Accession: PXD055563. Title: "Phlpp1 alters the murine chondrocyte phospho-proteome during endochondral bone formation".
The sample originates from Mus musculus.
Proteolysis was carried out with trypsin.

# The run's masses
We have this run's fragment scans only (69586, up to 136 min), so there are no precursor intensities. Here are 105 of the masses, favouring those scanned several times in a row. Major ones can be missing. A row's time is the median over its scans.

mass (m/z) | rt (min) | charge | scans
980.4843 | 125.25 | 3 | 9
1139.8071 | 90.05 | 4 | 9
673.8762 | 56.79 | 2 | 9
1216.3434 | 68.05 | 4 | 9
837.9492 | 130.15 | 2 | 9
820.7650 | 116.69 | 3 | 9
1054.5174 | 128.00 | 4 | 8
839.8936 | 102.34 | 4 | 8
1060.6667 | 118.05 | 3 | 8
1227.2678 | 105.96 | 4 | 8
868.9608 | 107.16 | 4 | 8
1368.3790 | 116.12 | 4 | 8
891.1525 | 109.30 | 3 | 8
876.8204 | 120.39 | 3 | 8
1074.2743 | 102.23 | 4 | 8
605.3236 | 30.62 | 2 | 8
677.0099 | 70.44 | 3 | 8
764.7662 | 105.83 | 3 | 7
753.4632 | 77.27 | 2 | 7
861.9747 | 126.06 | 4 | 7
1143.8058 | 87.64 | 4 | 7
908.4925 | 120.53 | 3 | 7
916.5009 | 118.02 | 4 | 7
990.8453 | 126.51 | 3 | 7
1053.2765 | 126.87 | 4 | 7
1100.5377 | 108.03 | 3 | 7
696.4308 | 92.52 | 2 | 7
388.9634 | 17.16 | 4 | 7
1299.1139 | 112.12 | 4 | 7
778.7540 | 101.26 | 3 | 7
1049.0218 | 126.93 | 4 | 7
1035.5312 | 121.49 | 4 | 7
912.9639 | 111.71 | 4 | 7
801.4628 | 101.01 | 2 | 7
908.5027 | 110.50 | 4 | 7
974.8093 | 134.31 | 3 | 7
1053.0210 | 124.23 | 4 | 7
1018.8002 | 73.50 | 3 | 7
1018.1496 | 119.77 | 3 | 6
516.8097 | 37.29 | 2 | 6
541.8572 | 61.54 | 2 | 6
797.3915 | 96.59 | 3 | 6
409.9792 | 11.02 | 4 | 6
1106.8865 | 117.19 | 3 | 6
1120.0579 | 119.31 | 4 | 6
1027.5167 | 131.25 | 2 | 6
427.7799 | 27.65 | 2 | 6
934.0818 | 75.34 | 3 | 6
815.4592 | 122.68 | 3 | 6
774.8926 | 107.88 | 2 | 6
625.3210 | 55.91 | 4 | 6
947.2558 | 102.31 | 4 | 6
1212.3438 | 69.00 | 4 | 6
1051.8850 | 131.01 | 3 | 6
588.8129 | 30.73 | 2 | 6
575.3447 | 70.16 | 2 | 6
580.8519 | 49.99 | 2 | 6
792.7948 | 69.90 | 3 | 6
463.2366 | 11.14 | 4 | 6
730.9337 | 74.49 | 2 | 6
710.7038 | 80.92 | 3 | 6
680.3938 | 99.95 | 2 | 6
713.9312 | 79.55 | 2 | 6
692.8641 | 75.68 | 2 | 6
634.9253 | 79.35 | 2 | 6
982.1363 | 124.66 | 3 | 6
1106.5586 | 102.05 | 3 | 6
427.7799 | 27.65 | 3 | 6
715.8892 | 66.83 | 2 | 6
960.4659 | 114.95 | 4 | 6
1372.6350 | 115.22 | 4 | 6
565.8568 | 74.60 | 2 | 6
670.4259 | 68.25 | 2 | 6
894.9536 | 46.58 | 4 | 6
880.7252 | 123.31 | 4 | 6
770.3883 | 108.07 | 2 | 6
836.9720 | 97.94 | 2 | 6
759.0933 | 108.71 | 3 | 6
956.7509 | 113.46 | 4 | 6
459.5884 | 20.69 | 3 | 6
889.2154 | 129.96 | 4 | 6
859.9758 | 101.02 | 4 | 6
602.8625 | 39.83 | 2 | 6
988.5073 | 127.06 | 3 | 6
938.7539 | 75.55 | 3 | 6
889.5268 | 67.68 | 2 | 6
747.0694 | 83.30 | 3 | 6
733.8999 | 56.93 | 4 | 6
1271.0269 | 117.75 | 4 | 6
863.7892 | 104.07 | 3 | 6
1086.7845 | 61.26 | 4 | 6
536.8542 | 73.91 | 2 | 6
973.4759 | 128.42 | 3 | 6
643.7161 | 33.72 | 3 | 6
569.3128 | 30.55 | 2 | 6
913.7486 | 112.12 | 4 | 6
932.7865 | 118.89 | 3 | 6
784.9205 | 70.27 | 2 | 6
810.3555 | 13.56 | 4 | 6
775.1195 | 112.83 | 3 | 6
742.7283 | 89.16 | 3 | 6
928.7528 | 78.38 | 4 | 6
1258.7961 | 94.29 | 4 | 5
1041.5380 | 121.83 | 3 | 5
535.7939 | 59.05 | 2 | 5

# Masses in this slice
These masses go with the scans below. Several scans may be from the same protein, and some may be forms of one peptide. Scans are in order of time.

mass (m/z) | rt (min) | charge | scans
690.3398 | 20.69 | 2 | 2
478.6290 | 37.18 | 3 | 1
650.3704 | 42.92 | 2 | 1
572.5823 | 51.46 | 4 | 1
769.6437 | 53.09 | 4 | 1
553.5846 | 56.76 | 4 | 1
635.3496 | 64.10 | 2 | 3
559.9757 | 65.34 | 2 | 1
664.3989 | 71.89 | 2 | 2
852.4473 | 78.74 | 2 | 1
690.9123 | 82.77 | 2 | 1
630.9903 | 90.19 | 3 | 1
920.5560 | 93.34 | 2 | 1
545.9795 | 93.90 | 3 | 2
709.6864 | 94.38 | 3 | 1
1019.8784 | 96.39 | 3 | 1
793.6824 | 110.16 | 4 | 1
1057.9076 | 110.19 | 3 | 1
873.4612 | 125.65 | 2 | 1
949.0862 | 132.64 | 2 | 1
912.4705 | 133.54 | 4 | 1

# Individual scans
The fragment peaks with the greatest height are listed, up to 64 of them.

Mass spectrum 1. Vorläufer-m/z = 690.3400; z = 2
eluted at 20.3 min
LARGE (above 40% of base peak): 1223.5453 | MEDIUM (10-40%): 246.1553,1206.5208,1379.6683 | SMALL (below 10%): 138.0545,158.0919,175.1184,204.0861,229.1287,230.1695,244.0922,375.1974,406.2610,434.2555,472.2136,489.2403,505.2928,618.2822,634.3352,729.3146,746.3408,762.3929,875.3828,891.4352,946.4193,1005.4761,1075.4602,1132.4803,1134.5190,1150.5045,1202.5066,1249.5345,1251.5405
Assignments:
mz,ion
175.1184,y_1 +R
246.1553,y_2 +A
375.1974,y_3 +E
489.2403,y_4 +N
618.2822,y_5 +E
746.3408,y_6 +Q
875.3828,y_7 +E
946.4193,y_8 +A
434.2555,b_1 +[TMTpro]-E
505.2928,b_2 +A
634.3352,b_3 +E
762.3929,b_4 +Q
891.4352,b_5 +E
1005.4761,b_6 +N
1134.5190,b_7 +E
158.0919,y_1-NH3
229.1287,y_2-NH3
472.2136,y_4-NH3
729.3146,y_6-NH3
406.2610,a_1
1379.6683,precursor
Match: [TMTpro]-EAEQENEAR
Chance of being right: 99%
Source protein: Formin-like protein 3 (Fmnl3, Q6ZPF4)

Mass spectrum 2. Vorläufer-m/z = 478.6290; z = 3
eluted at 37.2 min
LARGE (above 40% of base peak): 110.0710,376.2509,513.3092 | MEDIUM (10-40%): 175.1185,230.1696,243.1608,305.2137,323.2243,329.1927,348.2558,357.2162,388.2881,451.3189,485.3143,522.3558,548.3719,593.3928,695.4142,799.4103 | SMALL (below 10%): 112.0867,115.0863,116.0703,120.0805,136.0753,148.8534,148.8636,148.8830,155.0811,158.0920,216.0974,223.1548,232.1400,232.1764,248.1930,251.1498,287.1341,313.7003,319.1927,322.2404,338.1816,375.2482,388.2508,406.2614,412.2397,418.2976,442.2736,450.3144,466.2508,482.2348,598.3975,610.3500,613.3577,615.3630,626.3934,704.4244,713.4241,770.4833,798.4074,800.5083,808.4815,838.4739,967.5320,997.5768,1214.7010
Assignments:
mz,ion
451.3189,y_1 +K[TMTpro]
522.3558,y_2 +A
593.3928,y_3 +A
808.4815,y_5 +SQ
376.2509,b_1 +[TMTpro]-A
513.3092,b_2 +H
626.3934,b_3 +I
313.7003,b_3(2+)
713.4241,b_4 +S
357.2162,b_4(2+)
704.4244,y_4-NH3
695.4142,b_4-H2O
412.2397,b_5-H2O(2+)
348.2558,a_1
485.3143,a_2
598.3975,a_3
216.0974,SQ internal
223.1548,HI-CO internal
251.1498,HI internal
287.1341,SQA internal
338.1816,HIS internal
110.0710,immonium H
305.2137,whole tag
Match: [TMTpro]-AHISQAAK[TMTpro]
Chance of being right: 99%
Source protein: Exosome complex component 10 (Exosc10, P56960)

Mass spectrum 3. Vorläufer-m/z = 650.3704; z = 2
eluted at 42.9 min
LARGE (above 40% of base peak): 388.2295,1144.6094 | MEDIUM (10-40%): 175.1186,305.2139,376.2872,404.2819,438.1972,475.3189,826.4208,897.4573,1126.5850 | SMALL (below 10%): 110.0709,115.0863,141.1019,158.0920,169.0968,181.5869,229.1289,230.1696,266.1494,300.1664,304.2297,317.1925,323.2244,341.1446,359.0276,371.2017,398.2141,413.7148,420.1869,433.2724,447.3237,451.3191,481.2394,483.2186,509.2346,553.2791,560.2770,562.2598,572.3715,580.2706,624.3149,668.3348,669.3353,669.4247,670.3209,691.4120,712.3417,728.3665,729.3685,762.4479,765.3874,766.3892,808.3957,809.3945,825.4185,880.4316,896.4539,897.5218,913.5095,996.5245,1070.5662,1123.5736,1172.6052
Assignments:
mz,ion
175.1186,y_1 +R
317.1925,y_3 +AA
388.2295,y_4 +A
560.2770,y_6 +GD
728.3665,y_8 +PA
825.4185,y_9 +P
896.4539,y_10 +A
404.2819,b_1 +[TMTpro]-V
475.3189,b_2 +A
572.3715,b_3 +P
669.4247,b_4 +P
158.0920,y_1-NH3
229.1289,y_2-NH3
300.1664,y_3-NH3
371.2017,y_4-NH3
808.3957,y_9-NH3
376.2872,a_1
447.3237,a_2
266.1494,APP internal
341.1446,PAGD internal
438.1972,PPAGD internal
483.2186,PAGDAA internal
509.2346,PPAGDA internal
305.2139,whole tag
Match: [TMTpro]-VAPPAGDAAAR
Chance of being right: 99%
Source protein: Long-chain fatty acid transport protein 3 (Slc27a3, O88561)

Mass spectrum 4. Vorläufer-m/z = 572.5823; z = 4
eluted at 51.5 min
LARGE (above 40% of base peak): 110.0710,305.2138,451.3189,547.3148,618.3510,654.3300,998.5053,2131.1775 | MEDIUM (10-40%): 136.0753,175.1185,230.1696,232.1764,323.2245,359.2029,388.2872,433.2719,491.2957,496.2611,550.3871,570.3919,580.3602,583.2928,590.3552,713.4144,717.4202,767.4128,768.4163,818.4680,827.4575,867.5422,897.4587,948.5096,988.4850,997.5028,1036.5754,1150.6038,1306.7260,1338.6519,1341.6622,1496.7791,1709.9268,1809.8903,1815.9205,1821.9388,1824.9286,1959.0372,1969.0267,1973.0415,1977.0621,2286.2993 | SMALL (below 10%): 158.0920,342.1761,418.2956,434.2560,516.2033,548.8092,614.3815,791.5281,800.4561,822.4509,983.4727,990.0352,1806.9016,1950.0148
Assignments:
mz,ion
451.3189,y_1 +K[TMTpro]
550.3871,y_2 +V
791.5281,y_4 +QL
1306.7260,y_8
434.2560,b_1 +[TMTpro]-E
491.2957,b_3(2+) +K[TMTpro]D
548.8092,b_4(2+) +D
1496.7791,b_7 +RED
618.3510,b_5-NH3(2+)
516.2033,DDRE internal
305.2138,whole tag
Match: [TMTpro]-EK[TMTpro]DDREDQLVK[TMTpro]
Chance of being right: 99%
Source protein: CAP-Gly domain-containing linker protein 1 (Clip1, Q922J3)

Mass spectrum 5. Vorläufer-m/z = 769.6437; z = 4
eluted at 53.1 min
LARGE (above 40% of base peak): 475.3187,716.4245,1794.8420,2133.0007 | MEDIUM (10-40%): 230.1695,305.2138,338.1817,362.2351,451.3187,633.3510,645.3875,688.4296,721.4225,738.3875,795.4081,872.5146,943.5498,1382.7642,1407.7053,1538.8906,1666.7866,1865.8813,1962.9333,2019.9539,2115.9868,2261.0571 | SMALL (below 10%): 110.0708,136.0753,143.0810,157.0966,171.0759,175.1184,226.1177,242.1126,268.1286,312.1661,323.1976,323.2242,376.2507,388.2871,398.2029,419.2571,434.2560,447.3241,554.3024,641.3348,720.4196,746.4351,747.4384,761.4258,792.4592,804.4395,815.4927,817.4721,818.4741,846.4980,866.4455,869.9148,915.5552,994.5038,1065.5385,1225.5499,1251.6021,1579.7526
Assignments:
mz,ion
175.1184,y_1 +R
554.3024,y_6
641.3348,y_7 +S
738.3875,y_8 +P
795.4081,y_9 +G
866.4455,y_10 +A
994.5038,y_12 +GA
1065.5385,y_13 +A
1251.6021,y_15 +GE
1407.7053,y_16 +R
1579.7526,y_18 +GD
1666.7866,y_19 +S
1794.8420,y_21 +GA
1865.8813,y_22 +A
1962.9333,y_23 +P
2019.9539,y_24 +G
2133.0007,y_25 +P[Oxidation]
2261.0571,y_27 +GA
362.2351,b_1 +[TMTpro]-G
475.3187,b_2 +I
645.3875,b_4 +P[Oxidation]G
716.4245,b_5 +A
815.4927,b_6 +V
872.5146,b_7 +G
943.5498,b_8 +A
312.1661,y_3-NH3
2115.9868,y_25-NH3
447.3241,a_2
688.4296,a_5
915.5552,a_8
143.0810,AA internal
157.0966,VG internal
171.0759,P[Oxidation]G internal
226.1177,GPA internal
242.1126,P[Oxidation]GA internal
268.1286,P[Oxidation]GP internal
398.2029,P[Oxidation]GAVG internal
305.2138,whole tag
Match: [TMTpro]-GIP[Oxidation]GAVGAP[Oxidation]GPAGASGDRGEAGAAGPSGPAGPR
Chance of being right: 70%
Alternative assignments: something unlisted (30%)
Source protein: Collagen alpha-2(I) chain (Col1a2, Q01149), if the peptide is right

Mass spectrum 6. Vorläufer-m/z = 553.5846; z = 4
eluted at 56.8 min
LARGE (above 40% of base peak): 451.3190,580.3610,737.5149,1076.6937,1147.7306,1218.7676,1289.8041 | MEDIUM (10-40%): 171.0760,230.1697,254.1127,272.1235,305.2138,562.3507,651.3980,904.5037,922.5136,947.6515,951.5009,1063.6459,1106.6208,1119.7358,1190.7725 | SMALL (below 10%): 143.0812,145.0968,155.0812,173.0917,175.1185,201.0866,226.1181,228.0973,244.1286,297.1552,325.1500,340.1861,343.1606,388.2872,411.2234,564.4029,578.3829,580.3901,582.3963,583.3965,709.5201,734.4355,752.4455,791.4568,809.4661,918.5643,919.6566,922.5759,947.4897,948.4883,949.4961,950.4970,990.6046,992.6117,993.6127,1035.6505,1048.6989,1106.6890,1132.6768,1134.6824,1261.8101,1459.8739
Assignments: no assignments
Match: no reliable match

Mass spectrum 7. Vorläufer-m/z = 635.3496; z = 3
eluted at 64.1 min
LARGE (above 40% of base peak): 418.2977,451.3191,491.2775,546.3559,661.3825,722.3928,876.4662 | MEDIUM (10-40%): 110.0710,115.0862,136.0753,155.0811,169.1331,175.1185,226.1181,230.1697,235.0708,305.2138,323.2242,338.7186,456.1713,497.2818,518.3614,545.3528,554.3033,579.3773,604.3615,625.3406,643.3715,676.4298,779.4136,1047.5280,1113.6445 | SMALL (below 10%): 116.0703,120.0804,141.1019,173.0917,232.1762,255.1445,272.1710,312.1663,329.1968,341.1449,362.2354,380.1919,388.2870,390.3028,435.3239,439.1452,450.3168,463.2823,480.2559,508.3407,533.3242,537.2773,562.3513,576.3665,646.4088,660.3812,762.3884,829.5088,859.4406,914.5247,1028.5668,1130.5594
Assignments:
mz,ion
175.1185,y_1 +R
272.1710,y_2 +P
497.2818,y_5 +PAG
554.3033,y_6 +G
625.3406,y_7 +A
722.3928,y_8 +P
779.4136,y_9 +G
876.4662,y_10 +P
1047.5280,y_12 +GN
362.2354,b_1 +[TMTpro]-G
491.2775,b_2 +E
604.3615,b_3 +L
661.3825,b_4 +G
914.5247,b_7 +PVG
1028.5668,b_8 +N
255.1445,y_2-NH3
312.1663,y_3-NH3
480.2559,y_5-NH3
537.2773,y_6-NH3
762.3884,y_9-NH3
859.4406,y_10-NH3
643.3715,b_4-H2O
463.2823,a_2
576.3665,a_3
155.0811,GP internal
226.1181,GPA internal
380.1919,PGPAG internal
305.2138,whole tag
Match: [TMTpro]-GELGPVGNPGPAGPAGPR
Chance of being right: 99%
Source protein: Collagen alpha-2(I) chain (Col1a2, Q01149)

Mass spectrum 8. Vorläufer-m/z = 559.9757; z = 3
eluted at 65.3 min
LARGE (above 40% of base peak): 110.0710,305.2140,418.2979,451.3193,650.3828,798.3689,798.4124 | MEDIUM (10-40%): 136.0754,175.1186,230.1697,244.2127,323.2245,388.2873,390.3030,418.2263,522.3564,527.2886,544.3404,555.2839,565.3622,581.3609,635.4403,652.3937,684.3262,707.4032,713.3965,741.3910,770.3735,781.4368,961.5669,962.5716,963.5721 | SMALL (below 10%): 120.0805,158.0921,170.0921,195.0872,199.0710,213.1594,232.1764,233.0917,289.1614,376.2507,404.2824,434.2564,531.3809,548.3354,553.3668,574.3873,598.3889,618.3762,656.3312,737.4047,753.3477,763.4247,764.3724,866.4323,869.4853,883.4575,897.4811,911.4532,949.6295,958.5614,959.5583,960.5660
Assignments:
mz,ion
451.3193,y_1 +K[TMTpro]
565.3622,y_2 +N
652.3937,y_3 +S
781.4368,y_4 +E
418.2979,b_1 +[TMTpro]-L
581.3609,b_2 +Y
741.3910,b_3 +C[Carbamidomethyl]
798.4124,b_4 +G
897.4811,b_5 +V
548.3354,y_2-NH3
763.4247,y_4-H2O
390.3030,a_1
553.3668,a_2
713.3965,a_3
869.4853,a_5
136.0754,immonium Y
305.2140,whole tag
Match: [TMTpro]-LYC[Carbamidomethyl]GVESNK[TMTpro]
Chance of being right: 99%
Source protein: Exosome complex component 10 (Exosc10, P56960)

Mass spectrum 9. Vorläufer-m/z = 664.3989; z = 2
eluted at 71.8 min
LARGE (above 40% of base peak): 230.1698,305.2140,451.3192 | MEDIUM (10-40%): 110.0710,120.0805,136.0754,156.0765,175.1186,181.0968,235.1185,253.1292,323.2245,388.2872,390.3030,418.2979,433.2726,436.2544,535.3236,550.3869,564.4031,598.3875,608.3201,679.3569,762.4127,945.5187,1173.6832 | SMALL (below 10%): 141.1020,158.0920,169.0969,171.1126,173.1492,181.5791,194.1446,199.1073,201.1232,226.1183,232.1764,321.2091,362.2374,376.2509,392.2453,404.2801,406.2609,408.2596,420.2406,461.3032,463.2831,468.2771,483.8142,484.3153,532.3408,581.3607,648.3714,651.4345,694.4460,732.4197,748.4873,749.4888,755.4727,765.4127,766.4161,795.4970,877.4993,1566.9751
Assignments:
mz,ion
451.3192,y_1 +K[TMTpro]
550.3869,y_2 +V
392.2453,b_1 +[TMTpro]-S
463.2831,b_2 +A
305.2140,whole tag
Match: [TMTpro]-SAAPM[Oxidation]VK[TMTpro]
Chance of being right: 40%
Alternative assignments: something unlisted (60%)
Source protein: Protein yippee-like (Ypel2, A0A5F8MPA8), if the peptide is right

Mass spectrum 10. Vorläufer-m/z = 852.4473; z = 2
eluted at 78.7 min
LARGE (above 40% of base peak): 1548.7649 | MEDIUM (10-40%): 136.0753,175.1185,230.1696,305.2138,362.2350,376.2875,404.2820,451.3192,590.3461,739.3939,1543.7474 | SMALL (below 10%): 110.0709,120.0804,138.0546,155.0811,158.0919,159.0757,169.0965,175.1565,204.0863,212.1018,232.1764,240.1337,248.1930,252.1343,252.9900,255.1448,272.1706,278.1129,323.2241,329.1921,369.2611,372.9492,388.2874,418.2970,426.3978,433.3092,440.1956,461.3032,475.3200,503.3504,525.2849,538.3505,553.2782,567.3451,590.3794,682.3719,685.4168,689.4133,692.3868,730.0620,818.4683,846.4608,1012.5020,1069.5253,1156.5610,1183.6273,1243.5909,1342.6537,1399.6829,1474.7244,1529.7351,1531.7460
Assignments:
mz,ion
175.1185,y_1 +R
272.1706,y_2 +P
329.1921,y_3 +G
1012.5020,y_10
1069.5253,y_11 +G
1156.5610,y_12 +S
1243.5909,y_13 +S
1342.6537,y_14 +V
362.2350,b_1 +[TMTpro]-G
461.3032,b_2 +V
692.3868,b_5 +SSG
846.4608,b_7 +PG
158.0919,y_1-NH3
255.1448,y_2-NH3
433.3092,a_2
818.4683,a_7
305.2138,whole tag
Match: [TMTpro]-GVSSGPGPMGLMGPR
Chance of being right: 99%
Source protein: Collagen alpha-2(I) chain (Col1a2, Q01149)

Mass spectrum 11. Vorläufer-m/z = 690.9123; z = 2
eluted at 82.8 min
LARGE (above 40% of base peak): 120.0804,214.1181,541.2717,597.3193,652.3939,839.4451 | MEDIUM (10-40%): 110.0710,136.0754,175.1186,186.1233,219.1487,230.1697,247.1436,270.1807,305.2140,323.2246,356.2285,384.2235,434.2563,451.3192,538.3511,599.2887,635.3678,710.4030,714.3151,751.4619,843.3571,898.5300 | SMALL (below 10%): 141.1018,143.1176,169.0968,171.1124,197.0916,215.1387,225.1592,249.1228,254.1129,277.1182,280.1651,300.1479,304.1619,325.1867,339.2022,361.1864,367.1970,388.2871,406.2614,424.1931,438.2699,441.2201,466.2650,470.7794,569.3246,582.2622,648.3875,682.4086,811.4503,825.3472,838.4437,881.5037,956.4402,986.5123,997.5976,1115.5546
Assignments:
mz,ion
451.3192,y_1 +K[TMTpro]
538.3511,y_2 +S
652.3939,y_3 +N
751.4619,y_4 +V
898.5300,y_5 +F
997.5976,y_6 +V
214.1181,b_2 +NV
384.2235,b_4 +GL
635.3678,y_3-NH3
881.5037,y_5-NH3
197.0916,b_2-NH3
254.1129,b_3-NH3
367.1970,b_4-NH3
466.2650,b_5-NH3
186.1233,a_2
356.2285,a_4
143.1176,GL-CO internal
171.1124,GL internal
219.1487,VF-CO internal
247.1436,VF internal
270.1807,VGL internal
361.1864,FVN internal
120.0804,immonium F
305.2140,whole tag
Match: NVGLVFVNSK[TMTpro]
Chance of being right: 99%
Source protein: Mineralization regulator ANKH (Ankh, Q9JHZ2)

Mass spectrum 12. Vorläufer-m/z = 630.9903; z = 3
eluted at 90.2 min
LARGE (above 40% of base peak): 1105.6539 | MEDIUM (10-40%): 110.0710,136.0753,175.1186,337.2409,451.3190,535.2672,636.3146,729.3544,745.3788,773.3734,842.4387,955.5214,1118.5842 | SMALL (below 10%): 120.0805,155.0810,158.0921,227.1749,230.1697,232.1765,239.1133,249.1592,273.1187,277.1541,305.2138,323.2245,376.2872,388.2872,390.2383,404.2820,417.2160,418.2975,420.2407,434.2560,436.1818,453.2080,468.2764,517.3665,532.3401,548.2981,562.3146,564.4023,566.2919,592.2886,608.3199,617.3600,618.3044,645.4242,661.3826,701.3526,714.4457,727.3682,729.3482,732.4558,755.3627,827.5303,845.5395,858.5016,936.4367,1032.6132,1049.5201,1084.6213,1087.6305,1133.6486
Assignments:
mz,ion
175.1186,y_1 +R
453.2080,y_3 +YD
566.2919,y_4 +I
729.3544,y_5 +Y
842.4387,y_6 +L
955.5214,y_7 +L
1118.5842,y_8 +Y
420.2407,b_1 +[TMTpro]-D
535.2672,b_2 +D
636.3146,b_3 +T
773.3734,b_4 +H
936.4367,b_5 +Y
1049.5201,b_6 +L
158.0921,y_1-NH3
273.1187,y_2-NH3
436.1818,y_3-NH3
618.3044,b_3-H2O
755.3627,b_4-H2O
608.3199,a_3
745.3788,a_4
227.1749,LL internal
239.1133,TH internal
249.1592,YL-CO internal
277.1541,YL internal
390.2383,YLL internal
110.0710,immonium H
136.0753,immonium Y
305.2138,whole tag
Match: [TMTpro]-DDTHYLLYIYDR
Chance of being right: 99%
Source protein: Exosome complex component 10 (Exosc10, P56960)
Apparently also in the isolation window: [TMTpro]-VQLSLLER, 2+, precursor 631.39. Ions: b_2 532.3401, y_5 617.3600, b_3 645.4242, b_4 732.4558, b_5 845.5395, y_7 858.5016

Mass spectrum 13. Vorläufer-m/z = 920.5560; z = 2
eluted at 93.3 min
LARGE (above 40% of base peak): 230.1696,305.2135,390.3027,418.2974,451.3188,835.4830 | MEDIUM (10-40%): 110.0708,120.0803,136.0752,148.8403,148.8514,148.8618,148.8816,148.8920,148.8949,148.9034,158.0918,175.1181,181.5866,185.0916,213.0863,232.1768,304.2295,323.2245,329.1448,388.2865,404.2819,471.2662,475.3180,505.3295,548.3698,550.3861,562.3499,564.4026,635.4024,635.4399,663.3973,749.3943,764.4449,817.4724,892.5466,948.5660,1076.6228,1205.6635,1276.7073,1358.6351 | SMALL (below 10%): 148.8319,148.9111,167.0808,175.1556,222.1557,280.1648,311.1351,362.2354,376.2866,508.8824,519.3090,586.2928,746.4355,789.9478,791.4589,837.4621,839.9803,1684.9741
Assignments:
mz,ion
451.3188,y_1 +K[TMTpro]
564.4026,y_2 +L
635.4399,y_3 +A
892.5466,y_5 +QE
418.2974,b_1 +[TMTpro]-I
505.3295,b_2 +S
562.3499,b_3 +G
663.3973,b_4 +T
764.4449,b_5 +T
835.4830,b_6 +A
948.5660,b_7 +L
1076.6228,b_8 +Q
1205.6635,b_9 +E
1276.7073,b_10 +A
746.4355,b_5-H2O
817.4724,b_6-H2O
390.3027,a_1
635.4024,a_4
311.1351,QEA-H2O internal
329.1448,QEA internal
305.2135,whole tag
Match: [TMTpro]-ISGTTALQEALK[TMTpro]
Chance of being right: 99%
Source protein: CAP-Gly domain-containing linker protein 1 (Clip1, Q922J3) (or a close relative)

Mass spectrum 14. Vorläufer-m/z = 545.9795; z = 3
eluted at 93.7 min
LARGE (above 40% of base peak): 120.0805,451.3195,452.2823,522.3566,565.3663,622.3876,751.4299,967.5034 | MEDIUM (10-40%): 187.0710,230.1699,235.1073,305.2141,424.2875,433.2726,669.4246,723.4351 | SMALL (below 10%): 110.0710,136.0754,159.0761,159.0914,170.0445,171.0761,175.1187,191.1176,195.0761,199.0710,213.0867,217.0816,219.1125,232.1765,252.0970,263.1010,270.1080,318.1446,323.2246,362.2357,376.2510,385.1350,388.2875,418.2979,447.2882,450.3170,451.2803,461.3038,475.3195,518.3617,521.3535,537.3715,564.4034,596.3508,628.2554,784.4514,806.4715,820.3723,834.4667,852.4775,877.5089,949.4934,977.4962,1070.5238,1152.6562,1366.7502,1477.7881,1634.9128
Assignments:
mz,ion
451.3195,y_1 +K[TMTpro]
522.3566,y_2 +A
669.4246,y_3 +F
784.4514,y_4 +D
452.2823,b_1 +[TMTpro]-F
565.3663,b_2 +L
622.3876,b_3 +G
751.4299,b_4 +E
852.4775,b_5 +T
967.5034,b_6 +D
834.4667,b_5-H2O
949.4934,b_6-H2O
424.2875,a_1
537.3715,a_2
723.4351,a_4
159.0761,GE-CO internal
187.0710,GE internal
191.1176,FA-CO internal
199.0710,TD-H2O internal
217.0816,TD internal
219.1125,FA internal
235.1073,DF-CO internal
263.1010,DF internal
120.0805,immonium F
305.2141,whole tag
Match: [TMTpro]-FLGETDFAK[TMTpro]
Chance of being right: 99%
Source protein: CAP-Gly domain-containing linker protein 1 (Clip1, Q922J3)

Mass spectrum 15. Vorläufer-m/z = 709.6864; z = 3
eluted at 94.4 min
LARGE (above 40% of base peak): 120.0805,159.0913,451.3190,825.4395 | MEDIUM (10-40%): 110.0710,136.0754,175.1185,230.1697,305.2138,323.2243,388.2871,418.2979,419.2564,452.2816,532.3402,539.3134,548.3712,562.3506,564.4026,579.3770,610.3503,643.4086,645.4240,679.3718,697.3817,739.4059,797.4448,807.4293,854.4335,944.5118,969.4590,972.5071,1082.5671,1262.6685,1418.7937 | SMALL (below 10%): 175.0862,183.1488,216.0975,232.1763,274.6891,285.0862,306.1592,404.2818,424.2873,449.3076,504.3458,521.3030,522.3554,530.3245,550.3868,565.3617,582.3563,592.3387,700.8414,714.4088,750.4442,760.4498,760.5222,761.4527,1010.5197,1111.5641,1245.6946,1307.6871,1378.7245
Assignments:
mz,ion
451.3190,y_1 +K[TMTpro]
579.3770,y_2 +Q
739.4059,y_3 +C[Carbamidomethyl]
854.4335,y_4 +D
969.4590,y_5 +D
452.2816,b_1 +[TMTpro]-F
539.3134,b_2 +S
610.3503,b_3 +A
697.3817,b_4 +S
825.4395,b_5 +Q
972.5071,b_6 +F
562.3506,y_2-NH3
521.3030,b_2-H2O
592.3387,b_3-H2O
679.3718,b_4-H2O
807.4293,b_5-H2O
424.2873,a_1
582.3563,a_3
797.4448,a_5
944.5118,a_6
216.0975,SQ internal
120.0805,immonium F
159.0913,immonium W
305.2138,whole tag
Match: [TMTpro]-FSASQFWDDC[Carbamidomethyl]QK[TMTpro]
Chance of being right: 99%
Source protein: Long-chain fatty acid transport protein 3 (Slc27a3, O88561)

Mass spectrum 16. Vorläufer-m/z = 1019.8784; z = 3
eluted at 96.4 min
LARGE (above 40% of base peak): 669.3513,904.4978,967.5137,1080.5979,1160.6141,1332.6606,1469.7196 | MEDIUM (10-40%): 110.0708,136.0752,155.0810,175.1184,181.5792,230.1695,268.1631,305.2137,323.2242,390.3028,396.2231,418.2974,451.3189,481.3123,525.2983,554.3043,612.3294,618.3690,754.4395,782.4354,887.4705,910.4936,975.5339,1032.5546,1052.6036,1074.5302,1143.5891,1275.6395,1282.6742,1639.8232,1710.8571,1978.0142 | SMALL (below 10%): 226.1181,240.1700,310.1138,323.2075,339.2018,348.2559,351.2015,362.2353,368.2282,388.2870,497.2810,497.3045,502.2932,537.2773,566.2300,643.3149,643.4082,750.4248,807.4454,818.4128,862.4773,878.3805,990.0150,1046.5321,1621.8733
Assignments:
mz,ion
175.1184,y_1 +R
497.2810,y_5
554.3043,y_6 +G
750.4248,y_8 +PV
807.4454,y_9 +G
904.4978,y_10 +P
975.5339,y_11 +A
1032.5546,y_12 +G
1160.6141,y_13 +Q
1275.6395,y_14 +D
1332.6606,y_15 +G
1469.7196,y_16 +H
1639.8232,y_18 +GL
1710.8571,y_19 +A
1978.0142,y_22 +PGL
362.2353,b_1 +[TMTpro]-G
525.2983,b_2 +Y
612.3294,b_3 +S
669.3513,b_4 +G
782.4354,b_5 +L
910.4936,b_6 +Q
967.5137,b_7 +G
1080.5979,b_8 +L
537.2773,y_6-NH3
887.4705,y_10-NH3
1143.5891,y_13-NH3
497.3045,a_2
754.4395,a_5
1052.6036,a_8
155.0810,PG internal
226.1181,GAP internal
268.1631,GLP internal
310.1138,HGD internal
339.2018,PGLA internal
351.2015,PGPV internal
396.2231,QGLP internal
110.0708,immonium H
136.0752,immonium Y
305.2137,whole tag
Match: [TMTpro]-GYSGLQGLPGLAGLHGDQGAPGPVGPAGPR
Chance of being right: 99%
Source protein: Collagen alpha-2(I) chain (Col1a2, Q01149)

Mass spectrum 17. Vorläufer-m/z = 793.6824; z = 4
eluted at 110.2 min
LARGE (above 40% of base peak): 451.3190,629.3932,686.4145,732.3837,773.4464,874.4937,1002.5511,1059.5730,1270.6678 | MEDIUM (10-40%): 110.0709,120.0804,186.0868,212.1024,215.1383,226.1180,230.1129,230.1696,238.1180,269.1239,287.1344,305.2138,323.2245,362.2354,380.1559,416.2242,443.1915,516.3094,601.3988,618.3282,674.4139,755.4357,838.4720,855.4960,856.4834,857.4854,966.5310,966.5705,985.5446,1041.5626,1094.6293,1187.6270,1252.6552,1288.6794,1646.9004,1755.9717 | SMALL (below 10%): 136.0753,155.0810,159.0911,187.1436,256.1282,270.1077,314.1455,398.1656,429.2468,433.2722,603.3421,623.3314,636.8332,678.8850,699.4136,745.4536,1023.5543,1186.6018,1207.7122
Assignments:
mz,ion
416.2242,y_4
699.4136,y_7 +LGL
966.5705,y_10 +PGI
1094.6293,y_12 +GA
1207.7122,y_13 +L
362.2354,b_1 +[TMTpro]-G
603.3421,b_4 +PSG
732.3837,b_5 +E
1186.6018,b_11
857.4854,y_19-NH3(2+)
305.2138,whole tag
Match: [TMTpro]-GPSGEPGTAGAPGTAGPQGLLGAPGILGLPGSR
Chance of being right: 90%
Source protein: Collagen alpha-2(I) chain (Col1a2, Q01149)

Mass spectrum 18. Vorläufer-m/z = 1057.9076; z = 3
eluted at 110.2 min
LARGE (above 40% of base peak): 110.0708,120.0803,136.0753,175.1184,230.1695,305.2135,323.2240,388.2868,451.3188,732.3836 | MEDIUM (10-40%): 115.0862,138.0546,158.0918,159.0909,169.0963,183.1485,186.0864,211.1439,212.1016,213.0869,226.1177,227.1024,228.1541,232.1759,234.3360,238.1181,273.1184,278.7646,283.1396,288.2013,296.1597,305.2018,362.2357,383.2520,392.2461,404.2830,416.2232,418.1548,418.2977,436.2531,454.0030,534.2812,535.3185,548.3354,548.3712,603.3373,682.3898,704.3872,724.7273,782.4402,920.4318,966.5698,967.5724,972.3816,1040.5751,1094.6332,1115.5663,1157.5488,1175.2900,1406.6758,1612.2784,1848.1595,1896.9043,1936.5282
Same neutral mass as scan 17, at another charge and at about the same time. The peaks in common include that scan's b_1, b_4, b_5, y_4, y_10 and y_12.
Assignments:
mz,ion
175.1184,y_1 +R
416.2232,y_4 +PGS
966.5698,y_10
1094.6332,y_12 +GA
362.2357,b_1 +[TMTpro]-G
603.3373,b_4 +PSG
732.3836,b_5 +E
1115.5663,b_10
158.0918,y_1-NH3
682.3898,y_7-NH3
704.3872,a_5
305.2135,whole tag
Match: [TMTpro]-GPSGEPGTAGAPGTAGPQGLLGAPGILGLPGSR
Chance of being right: 90%
Source protein: Collagen alpha-2(I) chain (Col1a2, Q01149)

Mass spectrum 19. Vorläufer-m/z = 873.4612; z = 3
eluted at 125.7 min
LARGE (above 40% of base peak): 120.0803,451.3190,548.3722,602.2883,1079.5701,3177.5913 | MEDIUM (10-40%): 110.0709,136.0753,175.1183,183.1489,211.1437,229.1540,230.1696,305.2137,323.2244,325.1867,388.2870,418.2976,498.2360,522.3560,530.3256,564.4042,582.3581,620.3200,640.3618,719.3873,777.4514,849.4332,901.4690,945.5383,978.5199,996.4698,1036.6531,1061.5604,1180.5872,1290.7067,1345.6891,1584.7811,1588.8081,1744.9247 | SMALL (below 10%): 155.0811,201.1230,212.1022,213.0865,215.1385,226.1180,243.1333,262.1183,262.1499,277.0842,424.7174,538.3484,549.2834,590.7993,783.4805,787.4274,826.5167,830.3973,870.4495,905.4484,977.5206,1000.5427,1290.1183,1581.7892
Assignments:
mz,ion
451.3190,y_1 +K[TMTpro]
582.3581,y_2 +M
945.5383,y_5 +YSL
549.2834,b_2 +[TMTpro]-ED
620.3200,b_3 +A
719.3873,b_4 +V
1581.7892,b_12-H2O
136.0753,immonium Y
305.2137,whole tag
Match: [TMTpro]-EDAVEM[Oxidation]LASYGLAYSLMK[TMTpro] as its M+3 isotope
Chance of being right: 90%
Source protein: Mineralization regulator ANKH (Ankh, Q9JHZ2)

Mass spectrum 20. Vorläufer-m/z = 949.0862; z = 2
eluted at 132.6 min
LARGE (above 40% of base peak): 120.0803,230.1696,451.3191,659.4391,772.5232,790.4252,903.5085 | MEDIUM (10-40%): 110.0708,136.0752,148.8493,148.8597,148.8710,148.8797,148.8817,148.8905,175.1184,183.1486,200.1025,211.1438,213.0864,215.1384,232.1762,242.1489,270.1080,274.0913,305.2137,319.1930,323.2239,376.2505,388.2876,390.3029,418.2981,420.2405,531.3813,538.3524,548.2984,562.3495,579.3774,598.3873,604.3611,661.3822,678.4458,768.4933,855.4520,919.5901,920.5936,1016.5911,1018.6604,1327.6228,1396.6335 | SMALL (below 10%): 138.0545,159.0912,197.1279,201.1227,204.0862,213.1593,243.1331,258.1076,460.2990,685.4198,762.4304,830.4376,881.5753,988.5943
Assignments:
mz,ion
451.3191,y_1 +K[TMTpro]
598.3873,y_2 +F
768.4933,y_4 +GL
881.5753,y_5 +L
420.2405,b_1 +[TMTpro]-D
548.2984,b_2 +Q
661.3822,b_3 +L
790.4252,b_4 +E
903.5085,b_5 +L
1016.5911,b_6 +L
762.4304,a_4
988.5943,a_6
120.0803,immonium F
305.2137,whole tag
Match: [TMTpro]-DQLELLLGLFK[TMTpro]
Chance of being right: 99%
Source protein: Protein-lysine N-trimethyltransferase SMYD5 (Smyd5, Q3TYX3)

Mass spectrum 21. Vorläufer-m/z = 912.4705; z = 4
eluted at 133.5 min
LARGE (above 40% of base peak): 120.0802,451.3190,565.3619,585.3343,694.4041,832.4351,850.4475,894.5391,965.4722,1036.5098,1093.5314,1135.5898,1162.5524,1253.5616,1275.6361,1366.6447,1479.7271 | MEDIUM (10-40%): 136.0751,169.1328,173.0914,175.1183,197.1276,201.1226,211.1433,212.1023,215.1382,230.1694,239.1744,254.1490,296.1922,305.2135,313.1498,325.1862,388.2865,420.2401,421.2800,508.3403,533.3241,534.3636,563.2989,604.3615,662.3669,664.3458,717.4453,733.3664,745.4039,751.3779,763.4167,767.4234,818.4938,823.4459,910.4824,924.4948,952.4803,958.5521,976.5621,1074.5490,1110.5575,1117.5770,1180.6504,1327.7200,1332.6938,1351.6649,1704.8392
Assignments:
mz,ion
451.3190,y_1 +K[TMTpro]
508.3403,y_2 +G
565.3619,y_3 +G
694.4041,y_4 +E
823.4459,y_5 +E
924.4948,y_6 +T
1135.5898,y_8 +PN
1351.6649,y_10 +SE
563.2989,b_2 +[TMTpro]-EE
664.3458,b_3 +T
751.3779,b_4 +S
850.4475,b_5 +V
965.4722,b_6 +D
1036.5098,b_7 +A
1093.5314,b_8 +G
1253.5616,b_9 +C[Carbamidomethyl]
1366.6447,b_10 +L
1479.7271,b_11 +L
1117.5770,y_8-H2O
1332.6938,y_23-H2O(2+)
733.3664,b_4-H2O
832.4351,b_5-H2O
1704.8392,b_14-H2O
173.0914,AT internal
197.1276,IT-H2O internal
212.1023,PN internal
215.1382,IT internal
313.1498,PNT internal
120.0802,immonium F
305.2135,whole tag
Match: [TMTpro]-EETSVDAGC[Carbamidomethyl]LLATAVITLFSEPNTEEGGK[TMTpro]
Chance of being right: 99%
Source protein: Exosome complex component 10 (Exosc10, P56960)

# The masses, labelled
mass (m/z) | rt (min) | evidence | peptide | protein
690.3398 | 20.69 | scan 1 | [TMTpro]-EAEQENEAR | Fmnl3
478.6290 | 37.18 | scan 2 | [TMTpro]-AHISQAAK[TMTpro] | Exosc10
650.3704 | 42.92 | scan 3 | [TMTpro]-VAPPAGDAAAR | Slc27a3
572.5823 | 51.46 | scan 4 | [TMTpro]-EK[TMTpro]DDREDQLVK[TMTpro] | Clip1
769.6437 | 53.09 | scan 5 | [TMTpro]-GIP[Oxidation]GAVGAP[Oxidation]GPAGASGDRGEAGAAGPSGPAGPR (uncertain) | Col1a2, if the peptide is right
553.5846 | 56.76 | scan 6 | not assigned | -
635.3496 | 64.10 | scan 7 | [TMTpro]-GELGPVGNPGPAGPAGPR | Col1a2
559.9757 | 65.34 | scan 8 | [TMTpro]-LYC[Carbamidomethyl]GVESNK[TMTpro] | Exosc10
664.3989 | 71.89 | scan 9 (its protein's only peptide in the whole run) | [TMTpro]-SAAPM[Oxidation]VK[TMTpro] (only a guess) | Ypel2, if the peptide is right (rests on one peptide)
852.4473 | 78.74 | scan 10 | [TMTpro]-GVSSGPGPMGLMGPR | Col1a2
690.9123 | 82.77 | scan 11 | NVGLVFVNSK[TMTpro] | Ankh
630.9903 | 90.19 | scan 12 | [TMTpro]-DDTHYLLYIYDR | Exosc10
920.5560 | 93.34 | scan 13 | [TMTpro]-ISGTTALQEALK[TMTpro] | Clip1 (or a close relative)
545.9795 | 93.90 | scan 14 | [TMTpro]-FLGETDFAK[TMTpro] | Clip1
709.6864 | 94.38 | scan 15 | [TMTpro]-FSASQFWDDC[Carbamidomethyl]QK[TMTpro] | Slc27a3
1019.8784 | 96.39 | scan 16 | [TMTpro]-GYSGLQGLPGLAGLHGDQGAPGPVGPAGPR | Col1a2
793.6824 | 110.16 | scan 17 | [TMTpro]-GPSGEPGTAGAPGTAGPQGLLGAPGILGLPGSR | Col1a2
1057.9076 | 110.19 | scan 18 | [TMTpro]-GPSGEPGTAGAPGTAGPQGLLGAPGILGLPGSR | Col1a2
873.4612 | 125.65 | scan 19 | [TMTpro]-EDAVEM[Oxidation]LASYGLAYSLMK[TMTpro] as its M+3 isotope | Ankh
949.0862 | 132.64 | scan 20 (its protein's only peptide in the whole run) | [TMTpro]-DQLELLLGLFK[TMTpro] | Smyd5 (rests on one peptide)
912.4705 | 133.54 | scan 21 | [TMTpro]-EETSVDAGC[Carbamidomethyl]LLATAVITLFSEPNTEEGGK[TMTpro] | Exosc10

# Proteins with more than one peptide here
- Scans 2, 8, 12 and 21: 4 peptides of Exosome complex component 10 (Exosc10, P56960). These scans cover residues 409-417, 439-450, 643-671 and 703-710 of its 887 residues.
- Scans 3 and 15: 2 peptides of Long-chain fatty acid transport protein 3 (Slc27a3, O88561). These scans cover residues 131-141 and 339-350 of its 667 residues.
- Scans 4, 13 and 14: 3 peptides of CAP-Gly domain-containing linker protein 1 (Clip1, Q922J3). These scans cover residues 229-237, 346-357 and 864-874 of its 1391 residues. 1 of the peptides could also come from a close relative.
- Scans 7, 10, 16, 17 and 18: 4 peptides of Collagen alpha-2(I) chain (Col1a2, Q01149). These scans cover residues 91-105, 271-288, 853-885 and 1030-1059 of its 1372 residues. Scan 5 may belong here too.
- Scans 11 and 19: 2 peptides of Mineralization regulator ANKH (Ankh, Q9JHZ2). These scans cover residues 43-60 and 71-80 of its 492 residues.